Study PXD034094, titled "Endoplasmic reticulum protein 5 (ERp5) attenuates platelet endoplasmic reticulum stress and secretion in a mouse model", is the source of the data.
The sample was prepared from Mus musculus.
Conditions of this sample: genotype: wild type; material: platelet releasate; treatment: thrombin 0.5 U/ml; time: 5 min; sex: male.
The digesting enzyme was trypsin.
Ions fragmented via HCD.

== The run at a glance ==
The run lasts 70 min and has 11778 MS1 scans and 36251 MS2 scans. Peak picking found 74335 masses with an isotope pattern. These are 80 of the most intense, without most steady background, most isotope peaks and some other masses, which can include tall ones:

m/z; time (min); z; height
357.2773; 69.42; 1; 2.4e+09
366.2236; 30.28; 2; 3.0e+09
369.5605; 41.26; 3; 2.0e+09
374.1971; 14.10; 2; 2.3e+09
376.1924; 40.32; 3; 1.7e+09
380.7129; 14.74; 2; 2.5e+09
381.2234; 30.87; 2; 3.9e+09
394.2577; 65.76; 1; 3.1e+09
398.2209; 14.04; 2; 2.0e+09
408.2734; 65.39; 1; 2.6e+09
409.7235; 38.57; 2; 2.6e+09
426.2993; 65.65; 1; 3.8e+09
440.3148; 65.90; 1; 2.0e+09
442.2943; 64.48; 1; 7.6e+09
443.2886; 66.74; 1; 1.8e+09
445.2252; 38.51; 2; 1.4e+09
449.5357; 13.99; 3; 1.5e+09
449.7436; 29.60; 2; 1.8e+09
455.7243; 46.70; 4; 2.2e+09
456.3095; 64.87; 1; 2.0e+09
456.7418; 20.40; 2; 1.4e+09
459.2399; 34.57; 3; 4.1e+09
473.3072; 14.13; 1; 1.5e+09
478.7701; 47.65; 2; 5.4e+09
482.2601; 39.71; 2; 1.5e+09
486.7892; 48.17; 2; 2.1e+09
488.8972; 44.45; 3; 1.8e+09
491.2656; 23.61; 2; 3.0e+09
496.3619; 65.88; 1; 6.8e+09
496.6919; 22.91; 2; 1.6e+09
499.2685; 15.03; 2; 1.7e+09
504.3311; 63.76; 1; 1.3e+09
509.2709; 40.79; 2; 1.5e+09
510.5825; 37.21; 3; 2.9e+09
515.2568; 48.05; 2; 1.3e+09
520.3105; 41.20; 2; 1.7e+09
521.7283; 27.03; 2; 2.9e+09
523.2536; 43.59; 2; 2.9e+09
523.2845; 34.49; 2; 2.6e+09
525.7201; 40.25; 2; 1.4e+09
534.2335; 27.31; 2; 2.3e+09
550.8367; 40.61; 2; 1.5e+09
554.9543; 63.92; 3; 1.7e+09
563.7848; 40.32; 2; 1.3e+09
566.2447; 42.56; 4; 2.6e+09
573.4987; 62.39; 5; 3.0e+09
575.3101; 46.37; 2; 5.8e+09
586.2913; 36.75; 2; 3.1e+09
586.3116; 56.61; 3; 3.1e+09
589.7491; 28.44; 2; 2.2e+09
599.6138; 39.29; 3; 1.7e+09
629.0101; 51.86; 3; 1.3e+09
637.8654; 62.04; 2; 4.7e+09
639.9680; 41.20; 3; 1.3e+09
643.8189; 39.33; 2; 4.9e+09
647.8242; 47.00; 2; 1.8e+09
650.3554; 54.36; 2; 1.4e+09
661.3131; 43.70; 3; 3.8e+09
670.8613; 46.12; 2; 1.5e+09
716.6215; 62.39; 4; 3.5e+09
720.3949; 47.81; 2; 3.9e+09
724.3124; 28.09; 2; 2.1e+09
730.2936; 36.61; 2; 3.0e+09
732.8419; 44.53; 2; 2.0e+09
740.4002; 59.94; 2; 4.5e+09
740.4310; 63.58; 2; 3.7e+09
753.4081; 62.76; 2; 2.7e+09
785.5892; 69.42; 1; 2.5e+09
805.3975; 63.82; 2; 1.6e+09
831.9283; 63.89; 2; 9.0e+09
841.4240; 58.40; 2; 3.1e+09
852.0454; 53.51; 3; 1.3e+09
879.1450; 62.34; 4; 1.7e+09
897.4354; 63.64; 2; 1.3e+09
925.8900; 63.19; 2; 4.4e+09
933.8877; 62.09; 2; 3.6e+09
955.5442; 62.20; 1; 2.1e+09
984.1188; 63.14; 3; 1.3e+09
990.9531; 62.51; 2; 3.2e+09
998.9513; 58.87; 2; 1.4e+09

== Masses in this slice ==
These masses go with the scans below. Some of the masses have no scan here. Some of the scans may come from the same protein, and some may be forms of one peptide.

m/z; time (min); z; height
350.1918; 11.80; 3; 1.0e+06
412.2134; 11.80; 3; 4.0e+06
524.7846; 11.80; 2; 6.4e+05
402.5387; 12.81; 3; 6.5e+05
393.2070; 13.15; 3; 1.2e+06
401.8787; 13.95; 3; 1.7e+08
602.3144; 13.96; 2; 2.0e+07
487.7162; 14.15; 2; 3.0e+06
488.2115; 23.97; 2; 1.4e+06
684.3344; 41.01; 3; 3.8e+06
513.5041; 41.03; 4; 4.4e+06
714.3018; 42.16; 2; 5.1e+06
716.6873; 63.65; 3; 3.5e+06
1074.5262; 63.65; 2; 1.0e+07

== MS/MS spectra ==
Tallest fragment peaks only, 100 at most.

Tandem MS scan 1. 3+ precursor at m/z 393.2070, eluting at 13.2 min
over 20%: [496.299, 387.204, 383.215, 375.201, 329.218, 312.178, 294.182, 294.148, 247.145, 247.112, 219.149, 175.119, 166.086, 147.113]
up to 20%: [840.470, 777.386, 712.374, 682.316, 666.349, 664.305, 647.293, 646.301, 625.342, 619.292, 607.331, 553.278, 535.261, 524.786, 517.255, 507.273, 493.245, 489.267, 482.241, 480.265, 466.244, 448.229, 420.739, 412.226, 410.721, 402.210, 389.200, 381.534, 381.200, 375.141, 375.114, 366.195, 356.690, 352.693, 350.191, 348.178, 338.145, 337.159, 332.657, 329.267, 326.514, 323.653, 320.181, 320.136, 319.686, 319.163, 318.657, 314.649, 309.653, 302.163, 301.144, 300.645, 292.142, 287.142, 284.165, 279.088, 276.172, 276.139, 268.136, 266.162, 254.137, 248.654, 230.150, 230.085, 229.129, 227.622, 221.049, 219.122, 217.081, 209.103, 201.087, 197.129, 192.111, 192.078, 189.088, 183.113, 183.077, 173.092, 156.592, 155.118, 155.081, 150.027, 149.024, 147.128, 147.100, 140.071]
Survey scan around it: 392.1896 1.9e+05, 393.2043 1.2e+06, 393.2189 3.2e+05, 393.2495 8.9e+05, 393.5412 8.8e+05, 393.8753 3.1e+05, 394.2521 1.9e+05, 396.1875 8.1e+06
Call: EAHKSEIAHR
Chance of being right: 99%
Next best: none
Source protein: Albumin (Alb, P07724)
Interpreted peaks: 156.592: y2^2; 173.092: a2; 175.119: y1; 183.077: b2-H2O; 192.111: y3^2; 201.087: b2; 248.654: y4^2; 268.136: b5-H2O^2; 312.178: y2; 320.136: b3-H2O; 326.514: y8^3; 332.657: b6-H2O^2; 338.145: b3; 348.178: y6-NH3^2; 350.191: y9^3; 356.690: y6^2; 383.215: y3; 387.204: p-H2O^3; 389.200: b7-H2O^2; 412.226: y7-NH3^2; 420.739: y7^2; 448.229: b4-H2O; 466.244: b4; 480.265: y8-H2O^2; 489.267: y8^2; 493.245: b9-H2O^2; 496.299: y4; 524.786: y9^2; 535.261: b5-H2O; 553.278: b5; 607.331: y5-H2O; 625.342: y5; 664.305: b6-H2O; 682.316: b6; 712.374: y6; 777.386: b7-H2O; 840.470: y7

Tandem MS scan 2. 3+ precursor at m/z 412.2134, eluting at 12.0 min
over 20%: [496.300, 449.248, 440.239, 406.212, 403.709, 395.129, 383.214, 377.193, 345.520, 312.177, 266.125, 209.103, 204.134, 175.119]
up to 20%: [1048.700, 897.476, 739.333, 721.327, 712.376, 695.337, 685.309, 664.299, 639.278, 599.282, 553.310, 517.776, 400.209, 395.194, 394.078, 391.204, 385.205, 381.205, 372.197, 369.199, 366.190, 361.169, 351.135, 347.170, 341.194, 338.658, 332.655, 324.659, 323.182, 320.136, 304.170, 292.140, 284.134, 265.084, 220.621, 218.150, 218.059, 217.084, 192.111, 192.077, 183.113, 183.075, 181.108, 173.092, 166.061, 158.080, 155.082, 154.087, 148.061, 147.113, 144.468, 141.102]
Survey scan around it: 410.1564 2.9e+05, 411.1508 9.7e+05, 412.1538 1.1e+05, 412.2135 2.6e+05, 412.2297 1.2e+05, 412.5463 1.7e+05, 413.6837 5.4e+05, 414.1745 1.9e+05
Against scan 1, this peptide measures about 57.02 Da heavier. Recurring here: that scan's y1, y2, y3, y3^2, y4 and y6. Moved by the same mass, divided by the ion's charge: scan 1's b6 to 739.333, y7 to 897.476, y7^2 to 449.248, y8^2 to 517.776, y8^3 to 345.520.
Call: EAHK(cam)SEIAHR
Chance of being right: 70%
Next best: none
Source protein: Albumin (Alb, P07724), if the peptide is right
Interpreted peaks: 173.092: a2; 175.119: y1; 183.075: b2-H2O; 192.111: y3^2; 304.170: y5-H2O^2; 312.177: y2; 320.136: b3-H2O; 345.520: y8^3; 361.169: b6-H2O^2; 366.190: y3-NH3; 369.199: y9^3; 383.214: y3; 406.212: p-H2O^3; 440.239: y7-H2O^2; 449.248: y7^2; 496.300: y4; 517.776: y8^2; 695.337: y6-NH3; 712.376: y6; 721.327: b6-H2O; 739.333: b6; 897.476: y7

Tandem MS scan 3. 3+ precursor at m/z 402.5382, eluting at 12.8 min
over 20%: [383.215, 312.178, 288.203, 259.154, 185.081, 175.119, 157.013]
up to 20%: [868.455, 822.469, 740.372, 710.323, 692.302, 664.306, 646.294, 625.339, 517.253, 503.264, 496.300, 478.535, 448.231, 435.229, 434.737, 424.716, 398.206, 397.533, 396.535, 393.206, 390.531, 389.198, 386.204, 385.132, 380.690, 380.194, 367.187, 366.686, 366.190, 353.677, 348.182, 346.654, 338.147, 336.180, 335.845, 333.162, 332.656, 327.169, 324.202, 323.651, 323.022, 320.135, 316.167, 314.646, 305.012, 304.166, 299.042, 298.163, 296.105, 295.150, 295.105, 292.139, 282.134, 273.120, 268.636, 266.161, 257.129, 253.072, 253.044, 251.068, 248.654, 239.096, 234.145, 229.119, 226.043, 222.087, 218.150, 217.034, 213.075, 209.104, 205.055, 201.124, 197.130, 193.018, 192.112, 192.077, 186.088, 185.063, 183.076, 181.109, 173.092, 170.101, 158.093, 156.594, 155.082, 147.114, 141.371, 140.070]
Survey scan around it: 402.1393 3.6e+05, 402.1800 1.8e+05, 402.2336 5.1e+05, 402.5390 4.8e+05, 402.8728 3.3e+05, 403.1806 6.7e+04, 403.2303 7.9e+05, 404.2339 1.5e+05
Compared with scan 1, the neutral mass is about 27.99 Da heavier. Shared peaks include scan 1's y1, y2, y2^2, y3, y3^2, y4, y4^2 and y5. Moved by the same mass, divided by the ion's charge: that scan's b6 to 710.323, y6 to 740.372, y7 to 868.455, y7^2 to 434.737, y8^2 to 503.264.
Call: EAHKS(fo)EIAHR
Chance of being right: 90%
Next best: none
Source protein: Albumin (Alb, P07724)
Interpreted peaks: 156.594: y2^2; 158.093: y1-NH3; 173.092: a2; 175.119: y1; 183.076: b2-H2O; 192.112: y3^2; 248.654: y4^2; 282.134: b5-H2O^2; 295.150: y2-NH3; 304.166: y5-H2O^2; 312.178: y2; 320.135: b3-H2O; 335.845: y8^3; 336.180: y8^3 iso1; 338.147: b3; 346.654: b6-H2O^2; 366.190: y3-NH3; 383.215: y3; 396.535: p-H2O^3; 434.737: y7^2; 448.231: b4-H2O; 496.300: y4; 503.264: y8^2; 625.339: y5; 692.302: b6-H2O; 710.323: b6; 740.372: y6; 868.455: y7

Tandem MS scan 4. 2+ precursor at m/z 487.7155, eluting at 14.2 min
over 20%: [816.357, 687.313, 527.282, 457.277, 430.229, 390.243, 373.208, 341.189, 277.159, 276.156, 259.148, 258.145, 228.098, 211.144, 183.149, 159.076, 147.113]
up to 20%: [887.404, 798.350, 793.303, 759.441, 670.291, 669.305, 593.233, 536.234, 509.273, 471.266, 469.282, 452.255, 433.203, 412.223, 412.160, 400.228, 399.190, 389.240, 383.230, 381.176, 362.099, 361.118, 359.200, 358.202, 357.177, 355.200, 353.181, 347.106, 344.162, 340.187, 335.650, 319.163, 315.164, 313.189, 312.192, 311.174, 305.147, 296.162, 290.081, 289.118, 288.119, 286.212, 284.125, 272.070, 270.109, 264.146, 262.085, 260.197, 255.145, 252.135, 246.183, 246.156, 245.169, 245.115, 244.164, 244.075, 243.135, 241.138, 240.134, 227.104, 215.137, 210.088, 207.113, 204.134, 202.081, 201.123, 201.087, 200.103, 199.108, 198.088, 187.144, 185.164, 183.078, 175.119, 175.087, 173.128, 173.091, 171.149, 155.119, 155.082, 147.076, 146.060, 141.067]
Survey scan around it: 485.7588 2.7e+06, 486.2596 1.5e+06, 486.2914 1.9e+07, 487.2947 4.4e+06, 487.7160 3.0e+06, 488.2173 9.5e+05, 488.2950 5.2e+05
Call: SAEC(cam)PGPEK
Chance of being right: 99%
Next best: none
Source protein: Fetuin-B (Fetub, Q9QXC1)
Interpreted peaks: 141.067: b2-H2O; 147.113: y1; 155.082: internal PG; 159.076: b2; 173.091: internal AE-CO; 183.078: internal AE-H2O; 199.108: internal PE-CO; 201.087: internal AE; 227.104: internal PE; 252.135: internal PGP; 258.145: y2-H2O; 262.085: internal EC(cam)-CO; 264.146: y5^2; 270.109: b3-H2O; 272.070: internal EC(cam)-H2O; 276.156: y2; 284.125: internal GPE; 288.119: b3; 290.081: internal EC(cam); 335.650: y6-NH3^2; 344.162: y6^2; 355.200: y3-H2O; 361.118: internal AEC(cam); 373.208: y3; 381.176: internal PGPE; 412.223: y4-H2O; 430.229: y4; 509.273: y5-H2O; 527.282: y5; 669.305: y6-H2O; 670.291: y6-NH3; 687.313: y6; 798.350: y7-H2O; 816.357: y7

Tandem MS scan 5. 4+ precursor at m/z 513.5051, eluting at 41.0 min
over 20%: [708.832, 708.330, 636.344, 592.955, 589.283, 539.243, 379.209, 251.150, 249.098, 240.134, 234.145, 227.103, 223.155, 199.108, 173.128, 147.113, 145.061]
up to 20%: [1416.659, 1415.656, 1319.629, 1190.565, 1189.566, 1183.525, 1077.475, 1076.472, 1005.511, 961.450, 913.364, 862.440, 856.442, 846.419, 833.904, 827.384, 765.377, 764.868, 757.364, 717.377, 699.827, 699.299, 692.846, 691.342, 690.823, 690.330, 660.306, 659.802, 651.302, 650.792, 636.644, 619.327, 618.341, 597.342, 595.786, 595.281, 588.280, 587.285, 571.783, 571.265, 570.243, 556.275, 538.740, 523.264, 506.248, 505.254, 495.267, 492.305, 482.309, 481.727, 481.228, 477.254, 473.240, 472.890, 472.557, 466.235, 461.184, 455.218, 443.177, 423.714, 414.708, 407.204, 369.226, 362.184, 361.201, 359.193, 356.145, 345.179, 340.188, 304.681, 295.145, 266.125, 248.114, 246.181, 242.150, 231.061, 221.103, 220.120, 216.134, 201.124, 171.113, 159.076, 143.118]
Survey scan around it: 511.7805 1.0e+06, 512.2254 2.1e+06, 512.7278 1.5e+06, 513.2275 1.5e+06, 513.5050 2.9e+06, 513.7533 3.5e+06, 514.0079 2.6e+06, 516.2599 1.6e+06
Call: GSIQHLPELDDEKPEESK
Chance of being right: 99%
Next best: none
Source protein: Fetuin-B (Fetub, Q9QXC1)
Interpreted peaks: 145.061: b2; 147.113: y1; 216.134: y2-H2O; 234.145: y2; 240.134: b3-H2O; 295.145: y5^2; 340.188: internal LPE; 345.179: y3-H2O; 356.145: internal PEE; 359.193: y6^2; 379.209: internal IQH; 414.708: y7-H2O^2; 423.714: y7^2; 443.177: internal PEES; 472.557: y12^3; 472.890: y12^3 iso1; 481.228: y8^2; 495.267: a5; 505.254: b5-H2O; 523.264: b5; 538.740: y9^2; 539.243: y9^2 iso1; 570.243: internal PELDD; 571.265: y5-H2O; 589.283: y5; 595.281: y10^2; 595.786: y10^2 iso1; 618.341: b6-H2O; 619.327: b6-NH3; 636.344: b6; 650.792: y11-H2O^2; 659.802: y11^2; 708.330: y12^2; 708.832: y12^2 iso1; 717.377: y6; 764.868: y13^2; 846.419: y7; 862.440: b8; 961.450: y8; 1076.472: y9; 1077.475: y9 iso1; 1189.566: y10; 1190.565: y10 iso1; 1415.656: y12

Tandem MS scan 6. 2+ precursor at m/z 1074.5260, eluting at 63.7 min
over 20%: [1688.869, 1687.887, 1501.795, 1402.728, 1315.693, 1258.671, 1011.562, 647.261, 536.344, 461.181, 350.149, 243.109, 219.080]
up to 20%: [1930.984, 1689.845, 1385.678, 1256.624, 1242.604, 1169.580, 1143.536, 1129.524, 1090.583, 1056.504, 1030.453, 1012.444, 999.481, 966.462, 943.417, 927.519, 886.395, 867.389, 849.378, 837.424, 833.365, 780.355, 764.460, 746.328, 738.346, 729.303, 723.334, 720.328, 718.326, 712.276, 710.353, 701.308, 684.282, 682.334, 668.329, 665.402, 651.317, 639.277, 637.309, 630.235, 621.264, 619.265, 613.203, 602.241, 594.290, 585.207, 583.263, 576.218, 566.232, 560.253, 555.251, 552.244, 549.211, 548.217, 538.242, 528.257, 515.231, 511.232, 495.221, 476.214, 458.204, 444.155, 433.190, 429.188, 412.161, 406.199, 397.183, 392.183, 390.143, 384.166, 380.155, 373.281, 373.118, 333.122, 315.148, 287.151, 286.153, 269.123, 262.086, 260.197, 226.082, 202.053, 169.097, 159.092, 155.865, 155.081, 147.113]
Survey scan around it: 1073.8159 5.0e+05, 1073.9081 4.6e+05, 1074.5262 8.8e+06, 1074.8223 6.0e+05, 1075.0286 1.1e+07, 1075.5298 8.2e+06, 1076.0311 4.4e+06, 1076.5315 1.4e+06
Call: AM(ox)NQWVSGPAYYVEYLIK
Chance of being right: 99%
Next best: none
Source protein: Fetuin-B (Fetub, Q9QXC1)
Interpreted peaks: 147.113: y1; 155.081: b2-CH4SO; 159.092: imm W; 169.097: internal PA; 219.080: b2; 243.109: internal NQ; 260.197: y2; 262.086: internal M(ox)N; 269.123: b3-CH4SO; 286.153: internal WV; 287.151: internal QW-CO; 315.148: internal QW; 333.122: b3; 373.281: y3; 390.143: internal M(ox)NQ; 392.183: internal YVE; 397.183: b4-CH4SO; 406.199: internal EYL; 429.188: internal NQW; 433.190: a4; 444.155: b4-NH3; 461.181: b4; 495.221: internal PAYY; 528.257: internal NQWV; 536.344: y4; 583.263: b5-CH4SO; 594.290: internal PAYYV; 619.265: a5; 630.235: b5-NH3; 647.261: b5; 682.334: b6-CH4SO; 723.334: internal PAYYVE; 729.303: b6-NH3; 746.328: b6; 764.460: y6; 833.365: b7; 927.519: y7; 1090.583: y8; 1258.671: y10; 1315.693: y11; 1402.728: y12; 1501.795: y13; 1687.887: y14

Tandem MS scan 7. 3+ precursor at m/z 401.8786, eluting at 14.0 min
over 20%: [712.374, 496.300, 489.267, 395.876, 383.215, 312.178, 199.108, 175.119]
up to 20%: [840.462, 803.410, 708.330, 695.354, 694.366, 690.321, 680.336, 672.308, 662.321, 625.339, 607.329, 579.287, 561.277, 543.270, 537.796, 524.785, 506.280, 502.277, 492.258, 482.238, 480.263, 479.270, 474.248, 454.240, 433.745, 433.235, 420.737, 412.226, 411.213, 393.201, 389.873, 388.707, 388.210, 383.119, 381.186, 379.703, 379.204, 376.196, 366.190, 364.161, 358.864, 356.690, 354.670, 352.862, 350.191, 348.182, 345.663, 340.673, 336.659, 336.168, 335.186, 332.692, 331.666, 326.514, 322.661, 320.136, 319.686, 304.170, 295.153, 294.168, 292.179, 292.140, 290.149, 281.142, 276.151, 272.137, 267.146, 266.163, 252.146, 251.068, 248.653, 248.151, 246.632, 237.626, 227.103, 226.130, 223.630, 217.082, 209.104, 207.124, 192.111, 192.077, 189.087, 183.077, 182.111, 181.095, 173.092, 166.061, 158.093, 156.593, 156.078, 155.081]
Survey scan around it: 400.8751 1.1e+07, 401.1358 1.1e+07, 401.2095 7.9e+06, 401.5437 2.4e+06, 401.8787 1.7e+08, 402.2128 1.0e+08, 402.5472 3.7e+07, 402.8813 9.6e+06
Relative to scan 1, the neutral mass is about 26.01 Da heavier. The peaks in common include that scan's y6, y6^2, y7, y7^2, y8^2, y8^3, y9^2 and y9^3. Shifted by that mass: that scan's b2 to 227.103, b3 to 364.161, b4 to 492.258, b5 to 579.287, b6 to 708.330.
Call: (+26)-EAHKSEIAHR
Chance of being right: 90%
Next best: none
Source protein: Albumin (Alb, P07724)
Interpreted peaks: 156.593: y2^2; 158.093: y1-NH3; 175.119: y1; 189.087: internal SE-CO; 192.111: y3^2; 199.108: a2; 209.104: internal AH; 217.082: internal SE; 227.103: b2; 237.626: b4-H2O^2; 246.632: b4^2; 248.653: y4^2; 266.163: internal HK; 281.142: b5-H2O^2; 290.149: b5^2; 294.168: y2-H2O; 295.153: y2-NH3; 304.170: y5-H2O^2; 312.178: y2; 326.514: y8^3; 336.168: a3; 345.663: b6-H2O^2; 350.191: y9^3; 354.670: b6^2; 356.690: y6^2; 364.161: b3; 366.190: y3-NH3; 383.215: y3; 395.876: p-H2O^3; 411.213: b7^2; 412.226: y7-NH3^2; 420.737: y7^2; 474.248: b4-H2O; 479.270: y4-NH3; 480.263: y8-H2O^2; 482.238: internal HKSE; 489.267: y8^2; 492.258: b4; 496.300: y4; 524.785: y9^2; 561.277: b5-H2O; 579.287: b5; 607.329: y5-H2O; 625.339: y5; 680.336: a6; 690.321: b6-H2O; 694.366: y6-H2O; 695.354: y6-NH3; 708.330: b6; 712.374: y6; 803.410: b7-H2O; 840.462: y7

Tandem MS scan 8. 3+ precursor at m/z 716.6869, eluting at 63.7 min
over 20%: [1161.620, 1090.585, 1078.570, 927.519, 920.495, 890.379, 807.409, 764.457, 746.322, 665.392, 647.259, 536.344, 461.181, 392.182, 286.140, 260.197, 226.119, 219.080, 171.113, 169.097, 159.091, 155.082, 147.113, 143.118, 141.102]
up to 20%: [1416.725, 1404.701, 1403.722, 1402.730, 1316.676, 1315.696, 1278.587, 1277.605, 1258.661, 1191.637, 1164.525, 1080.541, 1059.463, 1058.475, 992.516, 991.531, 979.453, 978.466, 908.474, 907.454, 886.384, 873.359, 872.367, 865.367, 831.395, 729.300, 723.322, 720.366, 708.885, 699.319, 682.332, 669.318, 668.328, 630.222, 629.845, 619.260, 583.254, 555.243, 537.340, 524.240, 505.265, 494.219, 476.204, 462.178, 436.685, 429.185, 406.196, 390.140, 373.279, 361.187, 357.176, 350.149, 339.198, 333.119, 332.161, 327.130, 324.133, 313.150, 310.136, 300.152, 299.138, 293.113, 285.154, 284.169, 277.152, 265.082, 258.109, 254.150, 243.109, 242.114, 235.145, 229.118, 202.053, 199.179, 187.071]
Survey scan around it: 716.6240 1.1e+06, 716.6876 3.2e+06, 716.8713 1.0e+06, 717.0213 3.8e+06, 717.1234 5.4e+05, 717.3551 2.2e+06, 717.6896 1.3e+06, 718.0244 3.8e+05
Same neutral mass as scan 6, in a different charge state and at about the same time. Shared peaks include that scan's y3, y4, y6, y7, y8, y10, y11 and y12.
Call: AM(ox)NQWVSGPAYYVEYLIK
Chance of being right: 99%
Next best: none
Source protein: Fetuin-B (Fetub, Q9QXC1)
Interpreted peaks: 141.102: internal PA-CO; 147.113: y1; 155.082: b2-CH4SO; 159.091: imm W; 169.097: internal PA; 219.080: b2; 226.119: internal GPA; 229.118: internal VE; 242.114: internal SGP; 243.109: internal NQ; 260.197: y2; 293.113: internal EY; 313.150: internal SGPA; 332.161: internal PAY; 333.119: b3; 373.279: y3; 392.182: internal YVE; 406.196: internal EYL; 429.185: internal NQW; 461.181: b4; 505.265: internal VEYL; 536.344: y4; 555.243: internal YYVE; 629.845: y10^2; 647.259: b5; 665.392: y5; 682.332: b6-CH4SO; 729.300: b6-NH3; 746.322: b6; 764.457: y6; 872.367: b8-H2O; 873.359: b8-NH3; 890.379: b8; 908.474: y15^2; 927.519: y7; 1058.475: b10; 1090.585: y8; 1161.620: y9; 1258.661: y10; 1315.696: y11; 1402.730: y12; 1403.722: y12 iso1
Likely also present: VADALANAAGHLDDLPGALSALSDLHAHK, charge 4, m/z 716.62; its peaks: 171.113: b2; 286.140: b3; 357.176: b4; 807.409: y7; 920.495: y8; 991.531: y9; 1078.570: y10

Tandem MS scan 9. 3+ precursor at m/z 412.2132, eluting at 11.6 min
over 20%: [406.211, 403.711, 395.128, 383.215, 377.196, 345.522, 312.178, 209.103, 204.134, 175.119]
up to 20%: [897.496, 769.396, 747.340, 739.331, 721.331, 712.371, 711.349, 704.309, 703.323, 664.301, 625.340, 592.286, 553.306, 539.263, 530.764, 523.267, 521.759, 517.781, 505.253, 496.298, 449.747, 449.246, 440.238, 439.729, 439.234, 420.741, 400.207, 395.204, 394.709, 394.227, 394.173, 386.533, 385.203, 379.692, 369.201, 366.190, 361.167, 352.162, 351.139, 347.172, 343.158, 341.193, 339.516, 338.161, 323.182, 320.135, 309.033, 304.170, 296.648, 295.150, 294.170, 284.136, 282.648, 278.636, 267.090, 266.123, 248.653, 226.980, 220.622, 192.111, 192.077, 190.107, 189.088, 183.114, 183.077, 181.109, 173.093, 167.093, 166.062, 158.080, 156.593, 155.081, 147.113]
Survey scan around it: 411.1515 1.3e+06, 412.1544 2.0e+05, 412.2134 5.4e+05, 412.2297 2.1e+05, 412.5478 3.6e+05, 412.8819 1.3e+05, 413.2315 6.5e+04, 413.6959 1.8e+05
Compared with scan 1, the neutral mass is about 57.02 Da heavier. The peaks in common include scan 1's y2, y2^2, y3, y3^2, y4, y4^2, y5 and y6. Moved by the same mass, divided by the ion's charge: that scan's b4 to 523.267, b6 to 739.331, y7 to 897.496, y7^2 to 449.246, y8^2 to 517.781.
Call: EAHK(cam)SEIAHR
Chance of being right: 70%
Next best: none
Source protein: Albumin (Alb, P07724), if the peptide is right
Interpreted peaks: 156.593: y2^2; 173.093: a2; 175.119: y1; 181.109: internal AH-CO; 183.077: b2-H2O; 192.111: y3^2; 209.103: internal AH; 248.653: y4^2; 295.150: y2-NH3; 296.648: b5-H2O^2; 304.170: y5-H2O^2; 312.178: y2; 320.135: b3-H2O; 323.182: internal HK(cam); 345.522: y8^3; 361.167: b6-H2O^2; 366.190: y3-NH3; 369.201: y9^3; 383.215: y3; 406.211: p-H2O^3; 440.238: y7-H2O^2; 449.246: y7^2; 449.747: y7^2 iso1; 496.298: y4; 505.253: b4-H2O; 517.781: y8^2; 521.759: b9-H2O^2; 523.267: b4; 530.764: b9^2; 553.306: y9^2; 592.286: b5-H2O; 625.340: y5; 712.371: y6; 721.331: b6-H2O; 739.331: b6; 897.496: y7

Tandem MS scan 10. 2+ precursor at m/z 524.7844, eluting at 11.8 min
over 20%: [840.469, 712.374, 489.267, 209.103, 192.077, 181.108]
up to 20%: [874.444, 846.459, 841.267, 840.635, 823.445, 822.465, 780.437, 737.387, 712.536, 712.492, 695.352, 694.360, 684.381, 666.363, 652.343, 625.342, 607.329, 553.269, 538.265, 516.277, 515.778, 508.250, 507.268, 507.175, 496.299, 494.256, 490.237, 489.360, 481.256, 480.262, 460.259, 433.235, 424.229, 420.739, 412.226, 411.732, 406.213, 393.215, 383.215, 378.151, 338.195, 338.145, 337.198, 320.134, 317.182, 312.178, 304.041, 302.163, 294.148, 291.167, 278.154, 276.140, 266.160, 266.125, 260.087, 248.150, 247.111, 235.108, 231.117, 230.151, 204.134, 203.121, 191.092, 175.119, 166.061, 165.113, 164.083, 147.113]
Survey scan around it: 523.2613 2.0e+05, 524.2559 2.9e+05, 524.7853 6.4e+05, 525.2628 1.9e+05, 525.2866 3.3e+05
Relative to scan 1, this peptide measures about 129.04 Da lighter. Shared peaks include scan 1's y2, y3, y4, y5, y6, y7, y7^2 and y8^2. Moved by the same mass: scan 1's b3 to 209.103 (b2 here), b4 to 337.198 (b3 here), b5 to 424.229 (b4 here), b6 to 553.269 (b5 here).
Call: AHKSEIAHR
Chance of being right: 99%
Next best: none
Source protein: Albumin (Alb, P07724)
Interpreted peaks: 175.119: y1; 181.108: a2; 191.092: b2-H2O; 209.103: b2; 266.160: internal HK; 312.178: y2; 337.198: b3; 383.215: y3; 411.732: y7-H2O^2; 412.226: y7-NH3^2; 420.739: y7^2; 424.229: b4; 480.262: y8-H2O^2; 489.267: y8^2; 496.299: y4; 515.778: p-H2O^2; 516.277: p-NH3^2; 553.269: b5; 607.329: y5-H2O; 625.342: y5; 666.363: b6; 694.360: y6-H2O; 695.352: y6-NH3; 712.374: y6; 737.387: b7; 822.465: y7-H2O; 823.445: y7-NH3; 840.469: y7

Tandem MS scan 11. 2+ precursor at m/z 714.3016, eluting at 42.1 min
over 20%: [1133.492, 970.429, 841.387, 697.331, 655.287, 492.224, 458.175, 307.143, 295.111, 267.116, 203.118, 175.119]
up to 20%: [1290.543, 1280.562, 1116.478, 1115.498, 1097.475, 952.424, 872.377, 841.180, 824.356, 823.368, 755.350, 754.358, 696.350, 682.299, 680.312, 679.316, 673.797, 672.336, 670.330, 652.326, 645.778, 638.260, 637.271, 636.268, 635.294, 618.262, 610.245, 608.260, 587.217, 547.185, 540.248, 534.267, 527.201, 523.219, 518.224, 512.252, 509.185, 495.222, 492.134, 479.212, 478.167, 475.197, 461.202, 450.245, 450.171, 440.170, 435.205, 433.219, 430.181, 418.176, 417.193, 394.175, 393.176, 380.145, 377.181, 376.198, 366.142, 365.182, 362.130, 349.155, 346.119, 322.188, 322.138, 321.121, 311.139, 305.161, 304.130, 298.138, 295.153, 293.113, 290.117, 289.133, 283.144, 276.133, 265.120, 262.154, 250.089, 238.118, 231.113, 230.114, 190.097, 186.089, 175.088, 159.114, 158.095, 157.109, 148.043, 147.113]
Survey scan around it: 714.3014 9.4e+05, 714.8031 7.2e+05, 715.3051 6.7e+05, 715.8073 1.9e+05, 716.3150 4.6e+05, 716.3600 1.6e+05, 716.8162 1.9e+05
Call: M(ox)FYESVYGQC(cam)K
Chance of being right: 99%
Next best: none
Source protein: Fetuin-B (Fetub, Q9QXC1)
Interpreted peaks: 147.113: y1; 186.089: internal GQ; 231.113: b2-CH4SO; 265.120: internal YE-CO; 267.116: a2; 283.144: internal FY-CO; 289.133: y2-H2O; 290.117: y2-NH3; 293.113: internal YE; 295.111: b2; 307.143: y2; 311.139: internal FY; 346.119: internal GQC(cam); 380.145: internal YES; 394.175: b3-CH4SO; 417.193: y3-H2O; 418.176: y3-NH3; 430.181: a3; 435.205: y3; 458.175: b3; 475.197: y4-NH3; 479.212: internal YESV; 492.224: y4; 509.185: internal YGQC(cam); 523.219: b4-CH4SO; 587.217: b4; 638.260: y5-NH3; 655.287: y5; 682.299: p-CH4SO^2; 754.358: y6; 824.356: y7-NH3; 841.387: y7; 872.377: b7-CH4SO; 952.424: y8-H2O; 970.429: y8; 1133.492: y9; 1280.562: y10

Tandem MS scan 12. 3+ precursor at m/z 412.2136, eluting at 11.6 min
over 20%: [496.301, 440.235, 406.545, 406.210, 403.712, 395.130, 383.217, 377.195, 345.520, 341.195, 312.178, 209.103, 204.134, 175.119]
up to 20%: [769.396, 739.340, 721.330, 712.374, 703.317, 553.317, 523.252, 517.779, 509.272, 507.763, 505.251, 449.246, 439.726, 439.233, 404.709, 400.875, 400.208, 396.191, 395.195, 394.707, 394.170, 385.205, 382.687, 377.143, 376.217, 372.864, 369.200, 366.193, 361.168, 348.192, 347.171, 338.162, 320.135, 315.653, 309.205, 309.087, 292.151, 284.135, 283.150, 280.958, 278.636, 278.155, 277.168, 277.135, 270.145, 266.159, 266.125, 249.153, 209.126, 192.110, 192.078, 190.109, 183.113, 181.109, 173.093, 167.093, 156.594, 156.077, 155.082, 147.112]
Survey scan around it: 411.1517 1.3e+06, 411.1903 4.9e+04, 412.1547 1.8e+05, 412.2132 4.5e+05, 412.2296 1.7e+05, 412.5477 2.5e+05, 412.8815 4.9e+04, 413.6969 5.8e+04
Against scan 1, the neutral mass is about 57.02 Da heavier. Recurring here: scan 1's y1, y2, y2^2, y3, y3^2 and y4. Shifted by that mass, divided by the ion's charge: that scan's b6 to 739.340, y6 to 769.396, y6^2 to 385.205, y7^2 to 449.246, y8^2 to 517.779.
Call: EAHKSE(cam)IAHR
Chance of being right: 65%
Next best: EAHK(cam)SEIAHR (prob. 10%)
Source protein: Albumin (Alb, P07724), if the peptide is right
Interpreted peaks under the best match: 156.594: y2^2; 173.093: a2; 175.119: y1; 181.109: internal AH-CO; 192.110: y3^2; 209.103: internal AH; 277.135: b5^2; 312.178: y2; 320.135: b3-H2O; 345.520: y8^3; 361.168: b6-H2O^2; 366.193: y3-NH3; 369.200: y9^3; 383.217: y3; 385.205: y6^2; 406.210: p-H2O^3; 406.545: p-NH3^3; 449.246: y7^2; 496.301: y4; 509.272: y8-NH3^2; 517.779: y8^2; 721.330: b6-H2O; 739.340: b6; 769.396: y6

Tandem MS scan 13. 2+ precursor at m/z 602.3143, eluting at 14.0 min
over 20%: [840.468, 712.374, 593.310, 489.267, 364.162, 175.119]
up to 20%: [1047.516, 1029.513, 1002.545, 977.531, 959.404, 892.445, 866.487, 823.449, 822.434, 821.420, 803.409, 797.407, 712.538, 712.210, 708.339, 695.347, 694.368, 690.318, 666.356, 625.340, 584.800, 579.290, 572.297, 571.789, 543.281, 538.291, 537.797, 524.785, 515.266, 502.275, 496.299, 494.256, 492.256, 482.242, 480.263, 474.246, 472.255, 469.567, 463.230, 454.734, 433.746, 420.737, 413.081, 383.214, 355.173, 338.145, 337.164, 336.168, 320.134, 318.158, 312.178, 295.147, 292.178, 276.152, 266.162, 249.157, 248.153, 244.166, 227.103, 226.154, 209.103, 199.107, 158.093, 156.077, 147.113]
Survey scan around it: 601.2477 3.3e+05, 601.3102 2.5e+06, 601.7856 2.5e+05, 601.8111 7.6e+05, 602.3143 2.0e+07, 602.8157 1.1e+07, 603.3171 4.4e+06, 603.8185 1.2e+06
Same neutral mass as scan 7, in a different charge state and at about the same time. Recurring here: scan 7's y3, y4, y5, y6, y7, y7^2, y8^2 and y9^2.
Call: (+26)-EAHKSEIAHR
Chance of being right: 90%
Next best: none
Source protein: Albumin (Alb, P07724)
Interpreted peaks: 158.093: y1-NH3; 175.119: y1; 199.107: a2; 209.103: internal AH; 227.103: b2; 266.162: internal HK; 295.147: y2-NH3; 312.178: y2; 336.168: a3; 364.162: b3; 383.214: y3; 420.737: y7^2; 474.246: b4-H2O; 480.263: y8-H2O^2; 489.267: y8^2; 492.256: b4; 496.299: y4; 515.266: b9^2; 524.785: y9^2; 579.290: b5; 593.310: p-H2O^2; 625.340: y5; 690.318: b6-H2O; 694.368: y6-H2O; 695.347: y6-NH3; 708.339: b6; 712.374: y6; 803.409: b7-H2O; 821.420: b7; 823.449: y7-NH3; 840.468: y7; 892.445: b8; 977.531: y8; 1029.513: b9

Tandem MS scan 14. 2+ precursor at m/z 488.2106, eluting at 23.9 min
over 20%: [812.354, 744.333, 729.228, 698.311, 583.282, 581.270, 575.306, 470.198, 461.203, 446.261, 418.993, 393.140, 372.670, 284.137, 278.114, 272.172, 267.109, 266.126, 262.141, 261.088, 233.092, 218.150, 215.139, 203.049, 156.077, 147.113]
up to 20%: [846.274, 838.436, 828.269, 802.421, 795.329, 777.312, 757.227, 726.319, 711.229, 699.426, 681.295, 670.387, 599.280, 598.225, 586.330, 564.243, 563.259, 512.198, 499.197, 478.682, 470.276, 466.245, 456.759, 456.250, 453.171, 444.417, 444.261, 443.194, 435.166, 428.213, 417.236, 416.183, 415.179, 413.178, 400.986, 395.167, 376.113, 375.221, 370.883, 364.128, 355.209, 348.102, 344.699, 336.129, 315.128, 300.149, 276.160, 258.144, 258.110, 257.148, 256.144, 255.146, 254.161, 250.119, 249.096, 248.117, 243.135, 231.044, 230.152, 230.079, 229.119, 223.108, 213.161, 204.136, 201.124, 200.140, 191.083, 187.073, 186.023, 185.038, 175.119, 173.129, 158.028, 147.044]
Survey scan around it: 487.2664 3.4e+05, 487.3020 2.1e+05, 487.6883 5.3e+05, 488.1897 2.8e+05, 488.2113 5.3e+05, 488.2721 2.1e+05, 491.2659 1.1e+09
Call: YNDLGEQH
Chance of being right: 99%
Next best: none
Source protein: Albumin (Alb, P07724)
Interpreted peaks: 156.077: y1; 250.119: a2; 261.088: b2-NH3; 266.126: y2-H2O; 267.109: y2-NH3; 278.114: b2; 284.137: y2; 315.128: internal GEQ; 376.113: b3-NH3; 393.140: b3; 395.167: y3-H2O; 413.178: y3; 428.213: internal LGEQ; 453.171: y4-NH3; 470.198: y4; 583.282: y5; 698.311: y6; 795.329: y7-NH3; 812.354: y7

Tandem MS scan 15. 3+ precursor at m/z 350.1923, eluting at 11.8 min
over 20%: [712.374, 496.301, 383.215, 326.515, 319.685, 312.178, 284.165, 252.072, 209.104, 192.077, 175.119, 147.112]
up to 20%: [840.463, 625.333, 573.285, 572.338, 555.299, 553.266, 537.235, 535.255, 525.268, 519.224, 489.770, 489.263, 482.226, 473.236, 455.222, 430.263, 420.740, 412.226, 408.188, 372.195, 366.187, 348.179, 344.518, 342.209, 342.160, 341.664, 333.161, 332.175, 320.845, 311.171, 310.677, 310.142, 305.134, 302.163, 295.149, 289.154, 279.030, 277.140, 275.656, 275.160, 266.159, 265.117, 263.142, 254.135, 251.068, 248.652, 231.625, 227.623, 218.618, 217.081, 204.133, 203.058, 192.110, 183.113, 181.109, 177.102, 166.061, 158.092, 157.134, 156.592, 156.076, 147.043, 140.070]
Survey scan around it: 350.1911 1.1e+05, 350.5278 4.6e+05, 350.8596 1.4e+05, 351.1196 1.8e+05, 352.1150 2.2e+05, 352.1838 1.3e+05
The same neutral mass as scan 10, at another charge and at about the same time. Recurring here: that scan's y2, y3, y4, y5, y6, y7, y7^2 and y8^2.
Call: AHKSEIAHR
Chance of being right: 99%
Next best: none
Source protein: Albumin (Alb, P07724)
Interpreted peaks: 156.592: y2^2; 158.092: y1-NH3; 175.119: y1; 181.109: a2; 192.110: y3^2; 209.104: b2; 217.081: internal SE; 248.652: y4^2; 266.159: internal HK; 277.140: b5^2; 295.149: y2-NH3; 312.178: y2; 326.515: y8^3; 344.518: p-NH3^3; 348.179: y6-NH3^2; 366.187: y3-NH3; 383.215: y3; 412.226: y7-NH3^2; 420.740: y7^2; 489.263: y8^2; 496.301: y4; 535.255: b5-H2O; 553.266: b5; 625.333: y5; 712.374: y6; 840.463: y7

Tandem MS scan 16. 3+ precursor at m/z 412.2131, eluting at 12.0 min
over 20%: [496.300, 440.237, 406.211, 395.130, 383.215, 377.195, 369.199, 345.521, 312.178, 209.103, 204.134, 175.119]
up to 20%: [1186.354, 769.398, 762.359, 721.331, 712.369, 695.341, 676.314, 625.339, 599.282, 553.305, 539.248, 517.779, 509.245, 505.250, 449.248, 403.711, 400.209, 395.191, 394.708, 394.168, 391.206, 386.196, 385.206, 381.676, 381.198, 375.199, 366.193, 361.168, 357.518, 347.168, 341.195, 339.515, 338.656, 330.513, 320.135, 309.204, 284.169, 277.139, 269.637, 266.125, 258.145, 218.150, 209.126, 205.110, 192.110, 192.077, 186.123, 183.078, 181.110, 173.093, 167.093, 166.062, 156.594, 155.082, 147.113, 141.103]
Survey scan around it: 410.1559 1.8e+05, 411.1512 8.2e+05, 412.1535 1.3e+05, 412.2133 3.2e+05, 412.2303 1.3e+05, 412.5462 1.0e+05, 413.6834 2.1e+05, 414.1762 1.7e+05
Relative to scan 1, the neutral mass is about 57.02 Da heavier. Recurring here: that scan's y1, y2, y2^2, y3, y3^2, y4, y5 and y6. Moved by the same mass, divided by the ion's charge: that scan's y7^2 to 449.248, y8^2 to 517.779, y8^3 to 345.521, y9^3 to 369.199.
Call: EAHK(cam)SEIAHR
Chance of being right: 70%
Next best: none
Source protein: Albumin (Alb, P07724), if the peptide is right
Interpreted peaks: 156.594: y2^2; 173.093: a2; 175.119: y1; 183.078: b2-H2O; 192.110: y3^2; 312.178: y2; 320.135: b3-H2O; 345.521: y8^3; 361.168: b6-H2O^2; 366.193: y3-NH3; 369.199: y9^3; 383.215: y3; 406.211: p-H2O^3; 440.237: y7-H2O^2; 449.248: y7^2; 496.300: y4; 505.250: b4-H2O; 517.779: y8^2; 625.339: y5; 695.341: y6-NH3; 712.369: y6; 721.331: b6-H2O

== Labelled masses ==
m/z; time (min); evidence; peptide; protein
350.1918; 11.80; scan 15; AHKSEIAHR; Alb
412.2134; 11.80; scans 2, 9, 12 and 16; EAHK(cam)SEIAHR (uncertain); Alb, if the peptide is right
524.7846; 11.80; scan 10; AHKSEIAHR; Alb
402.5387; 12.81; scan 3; EAHKS(fo)EIAHR; Alb
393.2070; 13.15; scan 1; EAHKSEIAHR; Alb
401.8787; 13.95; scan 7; (+26)-EAHKSEIAHR; Alb
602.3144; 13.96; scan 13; (+26)-EAHKSEIAHR; Alb
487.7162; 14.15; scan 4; SAEC(cam)PGPEK; Fetub
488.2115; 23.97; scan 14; YNDLGEQH; Alb
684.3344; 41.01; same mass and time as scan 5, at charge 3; GSIQHLPELDDEKPEESK; Fetub
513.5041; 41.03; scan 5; GSIQHLPELDDEKPEESK; Fetub
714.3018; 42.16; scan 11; M(ox)FYESVYGQC(cam)K; Fetub
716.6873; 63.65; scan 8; AM(ox)NQWVSGPAYYVEYLIK; Fetub
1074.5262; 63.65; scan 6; AM(ox)NQWVSGPAYYVEYLIK; Fetub

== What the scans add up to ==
- Scans 1, 3, 7, 10, 13, 14 and 15: 3 peptides of Albumin (Alb, P07724). These scans cover residues 25-42 of its 608 residues. Scans 2, 9, 12 and 16 may belong here too.
- Scans 4, 5, 6, 8 and 11: 4 peptides of Fetuin-B (Fetub, Q9QXC1). These scans cover residues 111-121, 196-213, 305-322 and 371-379 of its 388 residues.